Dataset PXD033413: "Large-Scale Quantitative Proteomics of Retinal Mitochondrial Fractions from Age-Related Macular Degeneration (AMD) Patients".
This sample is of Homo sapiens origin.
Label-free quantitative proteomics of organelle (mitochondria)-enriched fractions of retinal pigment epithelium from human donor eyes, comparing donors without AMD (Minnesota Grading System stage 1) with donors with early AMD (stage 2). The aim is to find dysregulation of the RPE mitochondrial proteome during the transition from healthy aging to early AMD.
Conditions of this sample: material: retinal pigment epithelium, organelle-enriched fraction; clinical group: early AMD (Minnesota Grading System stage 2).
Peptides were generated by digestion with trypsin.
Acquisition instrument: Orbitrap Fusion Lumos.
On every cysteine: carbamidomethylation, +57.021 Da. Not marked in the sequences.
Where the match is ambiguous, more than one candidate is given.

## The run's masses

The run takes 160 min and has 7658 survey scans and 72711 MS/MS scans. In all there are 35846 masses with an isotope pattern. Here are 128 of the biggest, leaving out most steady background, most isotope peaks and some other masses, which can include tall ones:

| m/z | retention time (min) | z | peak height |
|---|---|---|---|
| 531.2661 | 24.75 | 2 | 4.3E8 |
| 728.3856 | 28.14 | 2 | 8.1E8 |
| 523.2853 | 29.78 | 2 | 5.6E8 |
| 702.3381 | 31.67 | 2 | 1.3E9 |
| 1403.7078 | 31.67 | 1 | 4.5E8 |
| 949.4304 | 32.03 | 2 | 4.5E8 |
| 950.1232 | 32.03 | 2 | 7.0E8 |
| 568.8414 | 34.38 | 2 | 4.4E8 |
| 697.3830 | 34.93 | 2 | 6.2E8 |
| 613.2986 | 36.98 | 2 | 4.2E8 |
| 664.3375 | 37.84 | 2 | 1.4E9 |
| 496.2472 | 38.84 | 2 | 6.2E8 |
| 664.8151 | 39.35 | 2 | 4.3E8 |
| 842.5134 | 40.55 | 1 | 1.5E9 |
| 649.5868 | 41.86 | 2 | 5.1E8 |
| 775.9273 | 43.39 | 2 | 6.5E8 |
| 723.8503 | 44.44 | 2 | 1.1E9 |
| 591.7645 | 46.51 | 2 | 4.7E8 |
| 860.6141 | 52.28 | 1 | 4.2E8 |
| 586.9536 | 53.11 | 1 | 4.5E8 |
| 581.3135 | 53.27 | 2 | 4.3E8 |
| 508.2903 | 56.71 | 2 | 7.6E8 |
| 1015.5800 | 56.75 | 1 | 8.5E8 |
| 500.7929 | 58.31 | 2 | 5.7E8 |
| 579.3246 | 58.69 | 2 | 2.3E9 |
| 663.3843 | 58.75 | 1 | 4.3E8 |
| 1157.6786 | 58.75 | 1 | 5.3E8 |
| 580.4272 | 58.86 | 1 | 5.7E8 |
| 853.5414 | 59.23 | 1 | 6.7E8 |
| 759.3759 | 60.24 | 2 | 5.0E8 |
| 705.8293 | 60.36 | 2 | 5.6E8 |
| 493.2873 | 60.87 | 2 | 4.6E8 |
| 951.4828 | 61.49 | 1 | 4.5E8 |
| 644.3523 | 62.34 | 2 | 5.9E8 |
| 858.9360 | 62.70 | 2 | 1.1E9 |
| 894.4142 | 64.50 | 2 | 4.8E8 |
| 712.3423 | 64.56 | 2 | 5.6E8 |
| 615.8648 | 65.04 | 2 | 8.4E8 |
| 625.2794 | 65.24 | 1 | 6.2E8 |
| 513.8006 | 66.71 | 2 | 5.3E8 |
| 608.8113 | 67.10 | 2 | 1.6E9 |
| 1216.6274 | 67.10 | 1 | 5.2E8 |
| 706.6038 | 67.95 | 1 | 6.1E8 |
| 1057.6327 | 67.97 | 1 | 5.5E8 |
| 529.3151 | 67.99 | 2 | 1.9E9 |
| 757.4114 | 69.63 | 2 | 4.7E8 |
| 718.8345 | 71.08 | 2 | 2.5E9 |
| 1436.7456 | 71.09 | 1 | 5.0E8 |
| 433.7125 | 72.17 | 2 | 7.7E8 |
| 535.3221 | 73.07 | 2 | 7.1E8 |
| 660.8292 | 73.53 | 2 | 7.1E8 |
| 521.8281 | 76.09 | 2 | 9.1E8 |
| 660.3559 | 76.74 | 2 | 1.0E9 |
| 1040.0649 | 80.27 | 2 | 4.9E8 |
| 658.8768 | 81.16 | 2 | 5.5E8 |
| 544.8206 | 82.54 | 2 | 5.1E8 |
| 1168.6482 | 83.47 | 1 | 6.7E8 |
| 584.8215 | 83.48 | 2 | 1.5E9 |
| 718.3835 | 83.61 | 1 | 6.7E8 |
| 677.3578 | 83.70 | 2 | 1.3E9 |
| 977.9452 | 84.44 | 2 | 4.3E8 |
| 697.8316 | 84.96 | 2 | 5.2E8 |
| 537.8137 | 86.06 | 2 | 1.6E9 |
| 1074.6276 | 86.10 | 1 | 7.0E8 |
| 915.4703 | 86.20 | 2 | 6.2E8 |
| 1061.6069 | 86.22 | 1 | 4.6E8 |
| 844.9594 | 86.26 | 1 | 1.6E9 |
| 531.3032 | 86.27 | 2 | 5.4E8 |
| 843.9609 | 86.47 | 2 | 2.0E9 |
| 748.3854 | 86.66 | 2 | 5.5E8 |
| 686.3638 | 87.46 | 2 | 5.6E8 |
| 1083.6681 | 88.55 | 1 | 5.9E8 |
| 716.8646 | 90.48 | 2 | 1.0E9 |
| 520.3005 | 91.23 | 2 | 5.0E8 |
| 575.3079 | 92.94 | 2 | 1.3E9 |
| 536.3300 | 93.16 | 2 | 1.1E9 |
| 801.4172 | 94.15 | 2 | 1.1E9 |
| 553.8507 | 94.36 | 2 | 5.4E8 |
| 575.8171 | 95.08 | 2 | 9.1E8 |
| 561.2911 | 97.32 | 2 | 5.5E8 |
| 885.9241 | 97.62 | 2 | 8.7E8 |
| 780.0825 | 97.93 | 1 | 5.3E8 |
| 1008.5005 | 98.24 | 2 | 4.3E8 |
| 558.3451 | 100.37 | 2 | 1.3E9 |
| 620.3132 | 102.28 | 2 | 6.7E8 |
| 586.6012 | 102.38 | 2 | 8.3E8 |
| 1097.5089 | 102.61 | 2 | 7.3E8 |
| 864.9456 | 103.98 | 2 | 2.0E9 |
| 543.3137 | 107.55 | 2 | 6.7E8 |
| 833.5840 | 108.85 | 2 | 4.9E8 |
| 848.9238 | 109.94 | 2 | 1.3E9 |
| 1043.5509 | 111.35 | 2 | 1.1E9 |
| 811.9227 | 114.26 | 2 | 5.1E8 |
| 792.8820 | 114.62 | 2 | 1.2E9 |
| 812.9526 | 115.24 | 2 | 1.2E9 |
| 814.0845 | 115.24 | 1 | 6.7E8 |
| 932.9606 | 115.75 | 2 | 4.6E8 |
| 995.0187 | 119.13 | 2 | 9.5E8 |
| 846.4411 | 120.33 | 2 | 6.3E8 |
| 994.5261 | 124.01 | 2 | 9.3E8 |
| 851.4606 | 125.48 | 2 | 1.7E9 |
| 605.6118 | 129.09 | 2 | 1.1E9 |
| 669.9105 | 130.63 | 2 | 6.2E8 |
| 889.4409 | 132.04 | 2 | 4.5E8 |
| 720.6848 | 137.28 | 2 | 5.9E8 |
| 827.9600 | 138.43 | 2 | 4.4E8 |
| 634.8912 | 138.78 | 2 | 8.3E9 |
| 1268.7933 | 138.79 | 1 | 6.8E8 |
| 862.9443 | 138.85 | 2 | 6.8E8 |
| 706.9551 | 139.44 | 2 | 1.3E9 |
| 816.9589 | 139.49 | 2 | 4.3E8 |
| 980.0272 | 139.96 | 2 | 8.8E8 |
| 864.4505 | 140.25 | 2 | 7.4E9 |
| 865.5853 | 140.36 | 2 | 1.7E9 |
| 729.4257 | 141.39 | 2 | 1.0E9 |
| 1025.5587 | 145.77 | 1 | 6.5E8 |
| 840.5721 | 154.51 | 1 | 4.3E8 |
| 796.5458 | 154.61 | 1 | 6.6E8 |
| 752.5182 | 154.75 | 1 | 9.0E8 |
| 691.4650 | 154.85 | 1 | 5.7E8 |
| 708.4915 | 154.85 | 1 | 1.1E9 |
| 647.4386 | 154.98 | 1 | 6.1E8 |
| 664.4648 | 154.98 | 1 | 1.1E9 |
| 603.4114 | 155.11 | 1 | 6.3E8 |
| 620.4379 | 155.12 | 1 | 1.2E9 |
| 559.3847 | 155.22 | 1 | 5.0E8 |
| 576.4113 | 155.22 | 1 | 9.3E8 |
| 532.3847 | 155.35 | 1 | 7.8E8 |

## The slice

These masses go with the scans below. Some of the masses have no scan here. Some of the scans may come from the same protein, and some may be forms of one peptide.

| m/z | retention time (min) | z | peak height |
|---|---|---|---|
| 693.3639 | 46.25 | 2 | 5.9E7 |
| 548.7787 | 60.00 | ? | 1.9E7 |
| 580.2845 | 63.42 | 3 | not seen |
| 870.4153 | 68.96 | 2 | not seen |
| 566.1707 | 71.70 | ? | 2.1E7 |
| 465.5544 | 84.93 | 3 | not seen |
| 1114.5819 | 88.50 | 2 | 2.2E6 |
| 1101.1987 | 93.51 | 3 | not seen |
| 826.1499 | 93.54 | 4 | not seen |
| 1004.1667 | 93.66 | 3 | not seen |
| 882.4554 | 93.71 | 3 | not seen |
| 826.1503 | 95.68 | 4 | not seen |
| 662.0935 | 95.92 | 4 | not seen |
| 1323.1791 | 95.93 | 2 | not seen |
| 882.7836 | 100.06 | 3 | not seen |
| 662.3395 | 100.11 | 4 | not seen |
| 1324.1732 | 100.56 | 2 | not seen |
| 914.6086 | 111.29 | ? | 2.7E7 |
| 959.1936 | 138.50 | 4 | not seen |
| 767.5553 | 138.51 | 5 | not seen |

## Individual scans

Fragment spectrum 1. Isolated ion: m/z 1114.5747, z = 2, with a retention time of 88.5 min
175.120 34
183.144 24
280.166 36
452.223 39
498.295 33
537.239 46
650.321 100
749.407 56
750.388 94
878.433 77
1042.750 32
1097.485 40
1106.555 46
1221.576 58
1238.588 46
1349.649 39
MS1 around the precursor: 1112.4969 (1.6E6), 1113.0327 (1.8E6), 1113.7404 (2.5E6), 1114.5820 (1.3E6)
Explained peaks:
537.24: b5
650.32: b6 +L
749.41: b7 +V
878.43: b8 +E
1106.56: b10 +LD
1221.58: b11 +D
1349.65: b12 +K
Proposed peptide: VENHGLVELDDKPTVVYTIS
ID confidence: probable, 90%

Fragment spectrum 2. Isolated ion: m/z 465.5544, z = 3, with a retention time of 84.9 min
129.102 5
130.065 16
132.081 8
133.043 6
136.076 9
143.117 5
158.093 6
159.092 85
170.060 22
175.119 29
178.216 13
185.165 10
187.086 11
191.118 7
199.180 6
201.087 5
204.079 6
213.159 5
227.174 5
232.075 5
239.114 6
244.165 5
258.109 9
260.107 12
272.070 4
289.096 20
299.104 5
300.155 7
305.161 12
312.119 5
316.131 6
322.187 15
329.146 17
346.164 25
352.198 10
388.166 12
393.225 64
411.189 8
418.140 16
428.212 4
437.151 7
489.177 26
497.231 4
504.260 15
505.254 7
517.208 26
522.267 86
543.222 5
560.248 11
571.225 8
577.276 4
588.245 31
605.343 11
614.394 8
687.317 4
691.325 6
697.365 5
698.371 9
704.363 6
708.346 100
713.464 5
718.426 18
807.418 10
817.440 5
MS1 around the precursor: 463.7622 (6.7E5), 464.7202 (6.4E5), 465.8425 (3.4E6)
Explained peaks:
175.12: y1 +R
322.19: y2 +F
393.23: y3 +A
522.27: y4 +E
708.35: y5 +W
807.42: y6 +V
260.11: b2 +VC
388.17: b3 +Q
517.21: b4 +E
588.25: b5 +A
687.32: b6 +V
158.09: y1-NH3
305.16: y2-NH3
504.26: y4-H2O
691.33: y5-NH3
346.16: y5-NH3++
560.25: a5
201.09: internal EA
258.11: internal QE
289.10: internal CQ
300.16: internal EAV
316.13: internal WE
329.15: internal QEA
418.14: internal CQE
428.21: internal QEAV
489.18: internal CQEA
133.04: imm(C(cam))
159.09: imm(W)
Proposed peptide: VCQEAVWEAFR
ID confidence: confident, 99%

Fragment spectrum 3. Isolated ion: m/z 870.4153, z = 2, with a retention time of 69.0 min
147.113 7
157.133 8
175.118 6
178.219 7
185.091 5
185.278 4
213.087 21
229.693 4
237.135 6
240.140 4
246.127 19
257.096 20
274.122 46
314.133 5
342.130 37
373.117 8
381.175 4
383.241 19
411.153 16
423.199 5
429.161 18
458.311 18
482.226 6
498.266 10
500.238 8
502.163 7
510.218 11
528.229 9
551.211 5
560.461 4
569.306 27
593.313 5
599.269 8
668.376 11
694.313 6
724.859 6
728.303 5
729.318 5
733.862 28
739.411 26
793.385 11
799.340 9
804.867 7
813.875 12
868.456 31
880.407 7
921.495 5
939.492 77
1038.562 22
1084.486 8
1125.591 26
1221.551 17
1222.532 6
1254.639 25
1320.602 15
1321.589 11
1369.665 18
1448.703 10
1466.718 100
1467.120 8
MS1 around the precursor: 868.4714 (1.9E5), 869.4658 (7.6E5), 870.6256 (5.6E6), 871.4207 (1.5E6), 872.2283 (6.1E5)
Explained peaks:
147.11: y1 +K
383.24: y3 +HV
498.27: y4 +N[+0.9840]
569.31: y5 +A
668.38: y6 +V
739.41: y7 +A
868.46: y8 +E
939.49: y9 +A
1038.56: y10 +V
1125.59: y11 +S
1254.64: y12 +E
1369.67: y13 +D
1466.72: y14 +P
733.86: y14++
813.88: y15++ +C
274.12: b2 +IC
1448.70: y14-H2O
724.86: y14-H2O++
804.87: y15-H2O++
246.13: a2
185.09: internal PD-CO
213.09: internal PD
237.14: internal HV
342.13: internal PDE
373.12: internal CPD
423.20: internal VAN[+0.9840]H
429.16: internal PDES
502.16: internal CPDE
528.23: internal PDESV
599.27: internal PDESVA
Proposed peptide: ICPDESVAEAVAN[+0.9840]HVK
ID confidence: confident, 99%

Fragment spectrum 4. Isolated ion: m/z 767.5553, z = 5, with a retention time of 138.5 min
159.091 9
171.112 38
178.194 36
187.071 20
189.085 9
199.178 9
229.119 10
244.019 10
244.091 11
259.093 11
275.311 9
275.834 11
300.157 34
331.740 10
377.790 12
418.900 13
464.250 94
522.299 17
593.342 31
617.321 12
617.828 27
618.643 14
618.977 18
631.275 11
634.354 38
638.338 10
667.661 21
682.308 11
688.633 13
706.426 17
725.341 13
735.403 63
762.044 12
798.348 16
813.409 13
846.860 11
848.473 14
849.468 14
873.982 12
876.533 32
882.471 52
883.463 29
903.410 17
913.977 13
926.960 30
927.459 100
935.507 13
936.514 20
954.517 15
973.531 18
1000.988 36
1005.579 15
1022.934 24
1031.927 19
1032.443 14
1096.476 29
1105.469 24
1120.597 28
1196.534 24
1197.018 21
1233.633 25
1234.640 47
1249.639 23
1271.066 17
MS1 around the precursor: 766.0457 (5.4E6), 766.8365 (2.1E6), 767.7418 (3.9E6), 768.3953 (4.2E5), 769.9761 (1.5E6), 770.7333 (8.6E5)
Explained peaks:
464.25: y4
634.35: y6 +GL
735.40: y7 +T
882.47: y8 +F
259.09: b2 +EE
1031.93: b17++
1105.47: b18++ +F
617.32: y6-NH3
935.51: y9-H2O
1022.93: b17-H2O++
1096.48: b18-H2O++
1196.53: b20-H2O++
1197.02: b20-NH3++
Proposed peptide: EELQDSSSFHHQHLEEEFISEVENAFTGLPGYK
ID confidence: possible, 60%
Not ruled out: something else [possible, 40%]

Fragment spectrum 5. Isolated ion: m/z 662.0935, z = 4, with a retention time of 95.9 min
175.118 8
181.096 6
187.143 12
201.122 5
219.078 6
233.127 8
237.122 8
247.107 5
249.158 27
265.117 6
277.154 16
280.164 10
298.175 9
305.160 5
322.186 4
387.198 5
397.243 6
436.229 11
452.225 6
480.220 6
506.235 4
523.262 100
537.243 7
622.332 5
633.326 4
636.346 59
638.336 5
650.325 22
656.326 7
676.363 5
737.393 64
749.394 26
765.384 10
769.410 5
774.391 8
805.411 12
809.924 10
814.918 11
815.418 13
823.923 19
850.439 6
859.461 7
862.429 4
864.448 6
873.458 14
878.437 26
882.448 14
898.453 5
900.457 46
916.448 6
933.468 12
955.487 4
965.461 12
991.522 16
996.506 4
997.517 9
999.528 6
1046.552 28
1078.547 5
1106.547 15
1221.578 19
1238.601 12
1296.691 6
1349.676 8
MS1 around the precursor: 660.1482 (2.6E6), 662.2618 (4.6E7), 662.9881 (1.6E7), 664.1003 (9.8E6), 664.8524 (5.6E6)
Against scan 1, this peptide measures about 417.21 Da heavier. Shared peaks include scan 1's b5, b6, b7, b8, b10, b11 and b12.
Explained peaks:
175.12: y1 +R
322.19: y2 +F
436.23: y3 +N
523.26: y4 +S
636.35: y5 +I
737.39: y6 +T
900.46: y7 +Y
999.53: y8 +V
1296.69: y11 +PTV
480.22: b4
537.24: b5 +G
650.33: b6 +L
749.39: b7 +V
878.44: b8 +E
991.52: b9 +L
1106.55: b10 +D
1221.58: b11 +D
1349.68: b12 +K
774.39: b14++ +PT
823.92: b15++ +V
873.46: b16++ +V
305.16: y2-NH3
506.24: y4-NH3
882.45: y7-H2O
1046.55: y18-NH3++
765.38: b14-H2O++
814.92: b15-H2O++
864.45: b16-H2O++
996.51: b18-H2O++
201.12: a2
452.23: a4
622.33: a6
850.44: a8
1078.55: a10
237.12: internal YT-CO
247.11: internal YT-H2O
265.12: internal YT
280.16: internal PTV-H2O
298.18: internal PTV
397.24: internal PTVV
815.42: b15-H2O++ 13C
Proposed peptide: VENHGLVELDDKPTVVYTISNFR
ID confidence: confident, 99%

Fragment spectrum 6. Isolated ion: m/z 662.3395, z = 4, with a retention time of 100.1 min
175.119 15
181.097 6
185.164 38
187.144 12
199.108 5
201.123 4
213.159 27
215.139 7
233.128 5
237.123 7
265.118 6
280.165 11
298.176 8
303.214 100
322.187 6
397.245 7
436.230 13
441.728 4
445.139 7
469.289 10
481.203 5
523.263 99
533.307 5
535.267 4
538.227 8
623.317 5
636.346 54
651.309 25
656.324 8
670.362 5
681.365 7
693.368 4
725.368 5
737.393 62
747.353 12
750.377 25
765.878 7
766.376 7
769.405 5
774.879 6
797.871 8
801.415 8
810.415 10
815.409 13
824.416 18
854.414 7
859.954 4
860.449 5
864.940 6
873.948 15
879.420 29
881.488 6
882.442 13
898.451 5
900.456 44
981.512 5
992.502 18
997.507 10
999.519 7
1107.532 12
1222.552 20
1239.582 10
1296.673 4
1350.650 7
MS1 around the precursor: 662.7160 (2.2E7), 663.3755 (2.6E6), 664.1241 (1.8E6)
Against scan 5, this peptide measures about 0.98 Da heavier. The peaks in common include scan 5's y1, y2, y3, y4, y5, y6, y7 and y8. Shifted by that mass: that scan's b4 to 481.20, b5 to 538.23, b6 to 651.31, b7 to 750.38, b8 to 879.42.
Explained peaks:
175.12: y1 +R
322.19: y2 +F
436.23: y3 +N
523.26: y4 +S
636.35: y5 +I
737.39: y6 +T
900.46: y7 +Y
999.52: y8 +V
481.20: b4
538.23: b5 +G
651.31: b6 +L
750.38: b7 +V
879.42: b8 +E
992.50: b9 +L
1107.53: b10 +D
1222.55: b11 +D
1350.65: b12 +K
774.88: b14++ +PT
824.42: b15++ +V
873.95: b16++ +V
882.44: y7-H2O
441.73: y7-H2O++
981.51: y8-H2O
765.88: b14-H2O++
815.41: b15-H2O++
864.94: b16-H2O++
201.12: a2
623.32: a6
181.10: internal PT-H2O
185.16: internal LV-CO
187.14: internal TI-CO
199.11: internal PT
213.16: internal LV
215.14: internal TI
237.12: internal YT-CO
265.12: internal YT
280.17: internal PTV-H2O
298.18: internal PTV
397.25: internal PTVV
766.38: b14-H2O++ 13C
Proposed peptide: VEN[+0.9840]HGLVELDDKPTVVYTISNFR
ID confidence: probable, 95%

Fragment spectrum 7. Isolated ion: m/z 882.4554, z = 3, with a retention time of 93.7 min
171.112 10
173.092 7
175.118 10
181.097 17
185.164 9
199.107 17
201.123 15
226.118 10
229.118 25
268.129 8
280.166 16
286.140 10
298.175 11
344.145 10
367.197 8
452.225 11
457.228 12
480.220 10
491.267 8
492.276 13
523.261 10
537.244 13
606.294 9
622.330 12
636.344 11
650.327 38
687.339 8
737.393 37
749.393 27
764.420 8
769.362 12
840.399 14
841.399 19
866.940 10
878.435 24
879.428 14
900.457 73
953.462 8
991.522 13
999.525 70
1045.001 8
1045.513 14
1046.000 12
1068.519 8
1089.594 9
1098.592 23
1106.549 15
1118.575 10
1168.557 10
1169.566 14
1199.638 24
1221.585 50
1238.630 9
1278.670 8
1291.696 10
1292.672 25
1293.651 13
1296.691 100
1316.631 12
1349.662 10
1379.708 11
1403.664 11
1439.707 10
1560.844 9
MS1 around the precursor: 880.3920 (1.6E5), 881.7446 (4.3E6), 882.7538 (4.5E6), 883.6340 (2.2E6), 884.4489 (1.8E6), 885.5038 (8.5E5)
The same neutral mass as scan 5, at another charge, but 2 min earlier. Recurring here: that scan's b12, y1, y4, y5, y6, y7, y8 and y11.
Explained peaks:
175.12: y1 +R
523.26: y4 +SNF
636.34: y5 +I
737.39: y6 +T
900.46: y7 +Y
999.53: y8 +V
1098.59: y9 +V
1199.64: y10 +T
1296.69: y11 +P
229.12: b2 +VE
480.22: b4 +NH
537.24: b5 +G
650.33: b6 +L
749.39: b7 +V
878.44: b8 +E
991.52: b9 +L
1106.55: b10 +D
1349.66: b12 +DK
201.12: a2
452.23: a4
622.33: a6
171.11: internal GL
181.10: internal PT-H2O
199.11: internal PT
280.17: internal PTV-H2O
298.18: internal PTV
344.15: internal LDD
457.23: internal VELD
Proposed peptide: VENHGLVELDDKPTVVYTISNFR
ID confidence: confident, 99%

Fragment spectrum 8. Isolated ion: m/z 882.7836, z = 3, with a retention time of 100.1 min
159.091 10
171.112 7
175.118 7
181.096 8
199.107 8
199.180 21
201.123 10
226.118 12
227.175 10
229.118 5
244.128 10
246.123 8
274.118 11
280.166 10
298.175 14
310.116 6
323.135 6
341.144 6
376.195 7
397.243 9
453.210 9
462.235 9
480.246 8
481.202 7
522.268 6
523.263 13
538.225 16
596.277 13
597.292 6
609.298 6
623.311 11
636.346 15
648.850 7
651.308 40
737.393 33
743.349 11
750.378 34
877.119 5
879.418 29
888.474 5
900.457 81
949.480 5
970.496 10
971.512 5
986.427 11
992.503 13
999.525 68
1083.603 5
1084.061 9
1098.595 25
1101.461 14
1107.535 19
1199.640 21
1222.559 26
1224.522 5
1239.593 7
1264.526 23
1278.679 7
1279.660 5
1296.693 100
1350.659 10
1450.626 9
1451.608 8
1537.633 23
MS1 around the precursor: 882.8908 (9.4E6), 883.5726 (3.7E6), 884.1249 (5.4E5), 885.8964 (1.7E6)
The same neutral mass as scan 6, in a different charge state and at about the same time. Recurring here: that scan's b11, b12, y1, y4, y5, y6, y7 and y8.
Explained peaks:
175.12: y1 +R
523.26: y4 +SNF
636.35: y5 +I
737.39: y6 +T
900.46: y7 +Y
999.53: y8 +V
1098.60: y9 +V
1199.64: y10 +T
1296.69: y11 +P
648.85: y11++
229.12: b2 +VE
481.20: b4 +N[+0.9840]H
538.23: b5 +G
651.31: b6 +L
750.38: b7 +V
879.42: b8 +E
992.50: b9 +L
1107.54: b10 +D
1222.56: b11 +D
1350.66: b12 +K
1278.68: y11-H2O
1279.66: y11-NH3
201.12: a2
453.21: a4
623.31: a6
171.11: internal GL
181.10: internal PT-H2O
199.11: internal PT
244.13: internal DK
280.17: internal PTV-H2O
298.18: internal PTV
310.12: internal N[+0.9840]HG
397.24: internal PTVV
462.24: internal ISNF
Proposed peptide: VEN[+0.9840]HGLVELDDKPTVVYTISNFR
ID confidence: probable, 95%

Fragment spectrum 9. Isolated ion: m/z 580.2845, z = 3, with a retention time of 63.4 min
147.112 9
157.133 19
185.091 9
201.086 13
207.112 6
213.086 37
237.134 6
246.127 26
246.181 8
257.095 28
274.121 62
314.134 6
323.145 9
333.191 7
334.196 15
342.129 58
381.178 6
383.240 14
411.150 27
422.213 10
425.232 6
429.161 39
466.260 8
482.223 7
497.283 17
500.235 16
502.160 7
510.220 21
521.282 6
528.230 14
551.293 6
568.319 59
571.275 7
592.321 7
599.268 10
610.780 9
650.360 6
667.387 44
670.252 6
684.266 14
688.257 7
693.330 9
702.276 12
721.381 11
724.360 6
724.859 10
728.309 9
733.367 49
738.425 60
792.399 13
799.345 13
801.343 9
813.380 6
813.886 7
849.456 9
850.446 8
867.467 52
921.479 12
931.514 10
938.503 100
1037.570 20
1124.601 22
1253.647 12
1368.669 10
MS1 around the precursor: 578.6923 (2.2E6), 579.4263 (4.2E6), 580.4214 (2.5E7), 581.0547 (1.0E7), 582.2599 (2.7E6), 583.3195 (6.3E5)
Compared with scan 3, this peptide measures about 0.98 Da lighter. Recurring here: scan 3's b2, y1 and y3. Shifted by that mass: that scan's y4 to 497.28, y5 to 568.32, y6 to 667.39, y7 to 738.43, y8 to 867.47.
Explained peaks:
147.11: y1 +K
246.18: y2 +V
383.24: y3 +H
497.28: y4 +N
568.32: y5 +A
667.39: y6 +V
334.20: y6++
738.43: y7 +A
867.47: y8 +E
938.50: y9 +A
1037.57: y10 +V
1124.60: y11 +S
1253.65: y12 +E
1368.67: y13 +D
733.37: y14++ +P
813.38: y15++ +C
274.12: b2 +IC
702.28: b6
801.34: b7 +V
551.29: y5-NH3
650.36: y6-NH3
849.46: y8-H2O
850.45: y8-NH3
425.23: y8-H2O++
921.48: y9-NH3
724.36: y14-H2O++
724.86: y14-NH3++
684.27: b6-H2O
246.13: a2
185.09: internal PD-CO
201.09: internal AE
213.09: internal PD
237.13: internal HV
323.15: internal ANH
342.13: internal PDE
422.21: internal VANH
429.16: internal PDES
502.16: internal CPDE
528.23: internal PDESV
599.27: internal PDESVA
813.89: y15++ 13C
Proposed peptide: ICPDESVAEAVANHVK
ID confidence: confident, 99%

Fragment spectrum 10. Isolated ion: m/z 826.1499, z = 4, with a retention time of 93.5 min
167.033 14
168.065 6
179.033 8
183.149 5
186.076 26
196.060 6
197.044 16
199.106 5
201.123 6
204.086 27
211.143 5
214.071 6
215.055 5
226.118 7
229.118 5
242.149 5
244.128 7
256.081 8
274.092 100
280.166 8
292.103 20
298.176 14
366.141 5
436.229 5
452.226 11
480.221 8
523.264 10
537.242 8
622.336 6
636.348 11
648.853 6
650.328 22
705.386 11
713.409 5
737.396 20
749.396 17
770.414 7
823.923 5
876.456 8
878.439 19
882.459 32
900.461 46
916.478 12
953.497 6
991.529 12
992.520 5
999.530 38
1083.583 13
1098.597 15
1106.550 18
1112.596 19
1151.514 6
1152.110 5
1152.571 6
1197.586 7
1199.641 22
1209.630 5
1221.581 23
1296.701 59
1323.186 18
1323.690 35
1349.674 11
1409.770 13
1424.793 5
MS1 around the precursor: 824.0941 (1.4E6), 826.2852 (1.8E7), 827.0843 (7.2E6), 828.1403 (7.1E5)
Explained peaks:
436.23: y3 +NFR
523.26: y4 +S
636.35: y5 +I
737.40: y6 +T
900.46: y7 +Y
999.53: y8 +V
1098.60: y9 +V
1199.64: y10 +T
1296.70: y11 +P
648.85: y11++
1424.79: y12 +K
770.41: y13++ +D
1083.58: y19++
1152.11: y20++ +H
229.12: b2 +VE
480.22: b4 +NH
537.24: b5 +G
650.33: b6 +L
749.40: b7 +V
878.44: b8 +E
991.53: b9 +L
1106.55: b10 +D
1221.58: b11 +D
1349.67: b12 +K
823.92: b15++ +PTV
201.12: a2
452.23: a4
622.34: a6
168.07: ox HexNAc-2H2O
186.08: ox HexNAc-H2O
204.09: ox HexNAc
274.09: ox NeuAc-H2O
292.10: ox NeuAc
366.14: ox HexHexNAc
1323.19: Y0++
199.11: internal PT
244.13: internal DK
280.17: internal PTV-H2O
298.18: internal PTV
1323.69: Y0++ 13C
Proposed peptide: VENHGLVELDDKPTVVYTISNFR, carrying O-linked sugar of composition HexNAc1Hex1NeuAc1 (+656.228 Da) at an undetermined site
ID confidence: probable, 90%

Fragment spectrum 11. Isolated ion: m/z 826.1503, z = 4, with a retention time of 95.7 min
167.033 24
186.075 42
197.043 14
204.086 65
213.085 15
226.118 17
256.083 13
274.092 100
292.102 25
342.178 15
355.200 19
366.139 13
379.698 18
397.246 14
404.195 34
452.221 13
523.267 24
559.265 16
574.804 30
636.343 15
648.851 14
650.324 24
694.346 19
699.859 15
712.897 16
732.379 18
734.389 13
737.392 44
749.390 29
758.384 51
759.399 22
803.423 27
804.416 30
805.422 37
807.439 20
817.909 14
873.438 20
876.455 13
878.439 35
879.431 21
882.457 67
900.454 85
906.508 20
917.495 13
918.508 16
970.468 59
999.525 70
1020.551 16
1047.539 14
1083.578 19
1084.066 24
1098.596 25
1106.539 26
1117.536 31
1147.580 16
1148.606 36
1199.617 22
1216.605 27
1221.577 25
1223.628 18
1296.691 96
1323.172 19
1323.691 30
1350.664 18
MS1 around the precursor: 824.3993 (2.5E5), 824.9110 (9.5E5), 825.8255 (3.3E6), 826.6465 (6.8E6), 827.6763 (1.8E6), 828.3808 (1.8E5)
Explained peaks:
523.27: y4
636.34: y5 +I
737.39: y6 +T
900.45: y7 +Y
999.53: y8 +V
1098.60: y9 +V
1296.69: y11 +PT
648.85: y11++
712.90: y12++ +K
1083.58: y19++
650.32: b6
749.39: b7 +V
878.44: b8 +E
1106.54: b10 +LD
1221.58: b11 +D
882.46: y7-H2O
732.38: b7-NH3
186.08: ox HexNAc-H2O
204.09: ox HexNAc
274.09: ox NeuAc-H2O
292.10: ox NeuAc
366.14: ox HexHexNAc
1323.17: Y0++
397.25: internal PTVV
Proposed peptide: VENHGLVELDDKPTVVYTISNFR + O-linked sugar of composition HexNAc1Hex1NeuAc1 (+656.228 Da) (site open)
ID confidence: probable, 90%

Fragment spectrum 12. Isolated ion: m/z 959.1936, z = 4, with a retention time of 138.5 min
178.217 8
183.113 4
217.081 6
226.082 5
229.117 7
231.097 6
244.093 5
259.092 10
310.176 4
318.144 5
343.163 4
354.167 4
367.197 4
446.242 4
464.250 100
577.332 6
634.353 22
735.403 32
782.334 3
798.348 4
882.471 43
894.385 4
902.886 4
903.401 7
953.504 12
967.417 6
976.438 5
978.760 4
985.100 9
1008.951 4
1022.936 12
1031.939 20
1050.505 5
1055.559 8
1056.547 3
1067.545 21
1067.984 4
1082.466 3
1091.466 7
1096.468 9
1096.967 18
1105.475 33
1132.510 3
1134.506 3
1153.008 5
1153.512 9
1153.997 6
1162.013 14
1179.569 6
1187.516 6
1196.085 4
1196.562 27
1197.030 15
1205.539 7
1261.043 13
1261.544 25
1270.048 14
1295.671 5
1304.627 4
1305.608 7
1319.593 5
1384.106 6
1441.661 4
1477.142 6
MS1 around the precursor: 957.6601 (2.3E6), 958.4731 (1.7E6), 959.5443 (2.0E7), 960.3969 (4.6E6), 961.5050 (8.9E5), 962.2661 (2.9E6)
Explained peaks:
310.18: y2 +YK
367.20: y3 +G
464.25: y4 +P
577.33: y5 +L
634.35: y6 +G
735.40: y7 +T
882.47: y8 +F
953.50: y9 +A
1067.55: y10 +N
1295.67: y12 +VE
259.09: b2 +EE
902.89: b15++
967.42: b16++ +E
1031.94: b17++ +E
1105.48: b18++ +F
1162.01: b19++ +I
1205.54: b20++ +S
1270.05: b21++ +E
1319.59: b22++ +V
1384.11: b23++ +E
446.24: y4-H2O
1179.57: y11-NH3
1196.09: y21-H2O++
1196.56: y21-NH3++
354.17: b3-H2O
894.39: b15-NH3++
1022.94: b17-H2O++
1096.47: b18-H2O++
1096.97: b18-NH3++
1153.01: b19-H2O++
1153.51: b19-NH3++
1197.03: b20-NH3++
1261.04: b21-H2O++
1261.54: b21-NH3++
231.10: a2
217.08: internal SE
229.12: internal EV
244.09: internal QD
318.14: internal PGY
343.16: internal VEN
Proposed peptide: EELQDSSSFHHQHLEEEFISEVENAFTGLPGYK
ID confidence: confident, 99%

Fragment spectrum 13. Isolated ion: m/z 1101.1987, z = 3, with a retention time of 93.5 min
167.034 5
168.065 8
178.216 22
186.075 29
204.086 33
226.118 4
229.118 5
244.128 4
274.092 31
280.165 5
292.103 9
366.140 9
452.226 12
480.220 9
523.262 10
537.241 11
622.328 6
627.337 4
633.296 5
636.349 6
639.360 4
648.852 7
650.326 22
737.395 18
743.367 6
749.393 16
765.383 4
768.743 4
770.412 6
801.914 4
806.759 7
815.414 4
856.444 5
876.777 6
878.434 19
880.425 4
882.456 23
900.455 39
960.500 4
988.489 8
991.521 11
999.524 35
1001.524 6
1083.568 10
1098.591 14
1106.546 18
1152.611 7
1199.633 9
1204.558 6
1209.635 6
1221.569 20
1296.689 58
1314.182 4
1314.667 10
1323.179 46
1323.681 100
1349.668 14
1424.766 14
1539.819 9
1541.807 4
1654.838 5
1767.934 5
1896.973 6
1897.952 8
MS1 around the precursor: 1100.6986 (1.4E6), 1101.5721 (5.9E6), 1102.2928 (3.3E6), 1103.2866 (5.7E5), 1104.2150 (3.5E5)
Explained peaks:
523.26: y4
636.35: y5 +I
737.40: y6 +T
900.46: y7 +Y
999.52: y8 +V
1098.59: y9 +V
1199.63: y10 +T
1296.69: y11 +P
648.85: y11++
1539.82: y13 +DK
770.41: y13++
1654.84: y14 +D
1767.93: y15 +L
1896.97: y16 +E
1083.57: y19++ +GLV
229.12: b2 +VE
480.22: b4 +NH
537.24: b5 +G
650.33: b6 +L
749.39: b7 +V
878.43: b8 +E
991.52: b9 +L
1106.55: b10 +D
1221.57: b11 +D
1349.67: b12 +K
882.46: y7-H2O
633.30: b6-NH3
1204.56: b11-NH3
765.38: b14-H2O++
815.41: b15-NH3++
452.23: a4
622.33: a6
168.07: ox HexNAc-2H2O
186.08: ox HexNAc-H2O
204.09: ox HexNAc
274.09: ox NeuAc-H2O
292.10: ox NeuAc
366.14: ox HexHexNAc
1323.18: Y0++
244.13: internal DK
1323.68: Y0++ 13C
Proposed peptide: VENHGLVELDDKPTVVYTISNFR with O-linked sugar of composition HexNAc1Hex1NeuAc1 (+656.228 Da) (unlocalised)
ID confidence: probable, 90%

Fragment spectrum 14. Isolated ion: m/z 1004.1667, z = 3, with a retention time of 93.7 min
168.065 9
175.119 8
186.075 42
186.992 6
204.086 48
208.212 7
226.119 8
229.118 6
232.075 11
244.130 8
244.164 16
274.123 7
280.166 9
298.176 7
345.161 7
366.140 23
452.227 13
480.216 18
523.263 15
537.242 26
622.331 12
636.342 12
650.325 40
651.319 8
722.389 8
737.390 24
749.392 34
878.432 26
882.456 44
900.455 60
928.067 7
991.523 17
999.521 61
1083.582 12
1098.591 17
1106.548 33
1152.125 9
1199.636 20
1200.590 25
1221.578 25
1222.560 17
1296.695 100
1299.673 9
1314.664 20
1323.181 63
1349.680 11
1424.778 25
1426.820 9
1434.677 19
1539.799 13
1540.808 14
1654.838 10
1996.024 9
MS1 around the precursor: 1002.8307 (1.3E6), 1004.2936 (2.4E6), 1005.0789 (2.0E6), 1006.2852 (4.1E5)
Explained peaks:
175.12: y1 +R
523.26: y4 +SNF
636.34: y5 +I
737.39: y6 +T
900.46: y7 +Y
999.52: y8 +V
1098.59: y9 +V
1199.64: y10 +T
1296.70: y11 +P
1424.78: y12 +K
1539.80: y13 +D
1654.84: y14 +D
1996.02: y17 +VEL
1083.58: y19++ +GL
229.12: b2 +VE
480.22: b4 +NH
537.24: b5 +G
650.33: b6 +L
749.39: b7 +V
878.43: b8 +E
991.52: b9 +L
1106.55: b10 +D
1221.58: b11 +D
1349.68: b12 +K
882.46: y7-H2O
1200.59: y21-NH3++
452.23: a4
622.33: a6
168.07: ox HexNAc-2H2O
186.08: ox HexNAc-H2O
204.09: ox HexNAc
366.14: ox HexHexNAc
1323.18: Y0++
244.13: internal DK
280.17: internal PTV-H2O
298.18: internal PTV
1540.81: y13 13C
Proposed peptide: VENHGLVELDDKPTVVYTISNFR with O-linked sugar of composition HexNAc1Hex1 (+365.132 Da) (unlocalised)
ID confidence: probable, 90%

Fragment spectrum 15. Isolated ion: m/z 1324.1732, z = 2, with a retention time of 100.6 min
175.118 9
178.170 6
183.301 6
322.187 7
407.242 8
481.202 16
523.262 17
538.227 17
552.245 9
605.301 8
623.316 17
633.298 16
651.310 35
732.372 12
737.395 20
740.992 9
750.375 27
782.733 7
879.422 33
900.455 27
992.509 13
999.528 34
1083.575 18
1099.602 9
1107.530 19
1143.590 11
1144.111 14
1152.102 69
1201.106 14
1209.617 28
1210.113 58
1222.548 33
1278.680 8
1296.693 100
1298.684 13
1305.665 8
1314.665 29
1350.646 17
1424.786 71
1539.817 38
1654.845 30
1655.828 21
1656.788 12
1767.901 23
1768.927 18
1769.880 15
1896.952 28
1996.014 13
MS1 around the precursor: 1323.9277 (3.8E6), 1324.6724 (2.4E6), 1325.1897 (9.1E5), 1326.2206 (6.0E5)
Explained peaks:
175.12: y1 +R
322.19: y2 +F
523.26: y4 +SN
737.40: y6 +TI
900.46: y7 +Y
999.53: y8 +V
1296.69: y11 +PTV
1424.79: y12 +K
1539.82: y13 +D
1654.85: y14 +D
1767.90: y15 +L
1896.95: y16 +E
1996.01: y17 +V
1083.58: y19++ +GL
1152.10: y20++ +H
1209.62: y21++ +N[+0.9840]
481.20: b4
538.23: b5 +G
651.31: b6 +L
750.38: b7 +V
879.42: b8 +E
992.51: b9 +L
1107.53: b10 +D
1222.55: b11 +D
1350.65: b12 +K
1278.68: y11-H2O
1143.59: y20-NH3++
1201.11: y21-NH3++
633.30: b6-H2O
732.37: b7-H2O
623.32: a6
1314.67: precursor-H2O++
407.24: internal HGLV
1210.11: y21++ 13C
Proposed peptide: VEN[+0.9840]HGLVELDDKPTVVYTISNFR selected as M+1
ID confidence: probable, 90%

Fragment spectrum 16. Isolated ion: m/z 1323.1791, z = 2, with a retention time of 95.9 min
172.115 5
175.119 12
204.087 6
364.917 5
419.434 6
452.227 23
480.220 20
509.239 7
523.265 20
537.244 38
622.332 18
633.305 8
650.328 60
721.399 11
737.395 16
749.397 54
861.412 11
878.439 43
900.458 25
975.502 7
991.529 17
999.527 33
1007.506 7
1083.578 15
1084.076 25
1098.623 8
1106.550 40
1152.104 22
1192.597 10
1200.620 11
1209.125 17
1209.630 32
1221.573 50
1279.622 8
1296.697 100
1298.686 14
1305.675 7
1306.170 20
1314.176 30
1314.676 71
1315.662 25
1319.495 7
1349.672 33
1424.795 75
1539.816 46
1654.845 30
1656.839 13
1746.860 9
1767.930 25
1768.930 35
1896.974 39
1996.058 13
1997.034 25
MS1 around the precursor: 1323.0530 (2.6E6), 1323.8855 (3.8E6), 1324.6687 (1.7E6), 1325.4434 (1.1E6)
Same neutral mass as scan 7, in a different charge state, but 2 min later. The peaks in common include scan 7's b10, b12, y1, y4, y6, y7, y8 and y11.
Explained peaks:
175.12: y1 +R
523.27: y4 +SNF
737.40: y6 +TI
900.46: y7 +Y
999.53: y8 +V
1296.70: y11 +PTV
1424.80: y12 +K
1539.82: y13 +D
1654.85: y14 +D
1767.93: y15 +L
1896.97: y16 +E
1996.06: y17 +V
1083.58: y19++ +GL
1152.10: y20++ +H
1209.13: y21++ +N
480.22: b4
537.24: b5 +G
650.33: b6 +L
749.40: b7 +V
878.44: b8 +E
991.53: b9 +L
1106.55: b10 +D
1221.57: b11 +D
1349.67: b12 +K
1200.62: y21-NH3++
633.31: b6-NH3
861.41: b8-NH3
452.23: a4
622.33: a6
721.40: a7
1314.18: precursor-H2O++
1314.68: precursor-NH3++
1084.08: y19++ 13C
1209.63: y21++ 13C
1768.93: y15 13C
Proposed peptide: VENHGLVELDDKPTVVYTISNFR
ID confidence: confident, 99%

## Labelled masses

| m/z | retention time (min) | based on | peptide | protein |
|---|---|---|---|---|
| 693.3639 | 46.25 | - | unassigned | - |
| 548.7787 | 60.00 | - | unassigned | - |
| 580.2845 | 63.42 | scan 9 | ICPDESVAEAVANHVK | IMPG2 |
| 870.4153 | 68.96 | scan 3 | ICPDESVAEAVAN[+0.9840]HVK | IMPG2 |
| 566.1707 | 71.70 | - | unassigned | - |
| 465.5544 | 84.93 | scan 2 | VCQEAVWEAFR | IMPG2 |
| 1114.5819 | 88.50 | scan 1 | VENHGLVELDDKPTVVYTIS | IMPG2 |
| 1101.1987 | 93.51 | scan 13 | VENHGLVELDDKPTVVYTISNFR + O-linked sugar of composition HexNAc1Hex1NeuAc1 (+656.228 Da) (site open) | IMPG2 |
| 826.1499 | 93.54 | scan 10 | VENHGLVELDDKPTVVYTISNFR + O-linked sugar of composition HexNAc1Hex1NeuAc1 (+656.228 Da) (site open) | IMPG2 |
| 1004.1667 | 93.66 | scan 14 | VENHGLVELDDKPTVVYTISNFR, carrying O-linked sugar of composition HexNAc1Hex1 (+365.132 Da) at an undetermined site | IMPG2 |
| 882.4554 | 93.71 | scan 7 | VENHGLVELDDKPTVVYTISNFR | IMPG2 |
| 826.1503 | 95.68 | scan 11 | VENHGLVELDDKPTVVYTISNFR and O-linked sugar of composition HexNAc1Hex1NeuAc1 (+656.228 Da), position not fixed by the fragments | IMPG2 |
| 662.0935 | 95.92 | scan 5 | VENHGLVELDDKPTVVYTISNFR | IMPG2 |
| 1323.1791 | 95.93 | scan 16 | VENHGLVELDDKPTVVYTISNFR | IMPG2 |
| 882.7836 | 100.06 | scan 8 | VEN[+0.9840]HGLVELDDKPTVVYTISNFR | IMPG2 |
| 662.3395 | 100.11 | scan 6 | VEN[+0.9840]HGLVELDDKPTVVYTISNFR | IMPG2 |
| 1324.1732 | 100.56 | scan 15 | VEN[+0.9840]HGLVELDDKPTVVYTISNFR selected as M+1 | IMPG2 |
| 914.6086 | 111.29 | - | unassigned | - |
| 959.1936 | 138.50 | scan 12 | EELQDSSSFHHQHLEEEFISEVENAFTGLPGYK | IMPG2 |
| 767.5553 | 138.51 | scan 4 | EELQDSSSFHHQHLEEEFISEVENAFTGLPGYK (uncertain) | IMPG2, if the peptide is right |

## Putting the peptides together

- Scans 1, 2, 3, 5, 6, 7, 8, 9, 10, 11, 12, 13, 14, 15 and 16: 5 peptides of Interphotoreceptor matrix proteoglycan 2 (IMPG2, Q9BZV3). These scans cover residues 91-106, 112-122, 256-288 and 333-355 of its 1241 residues. Scan 4 may belong here too.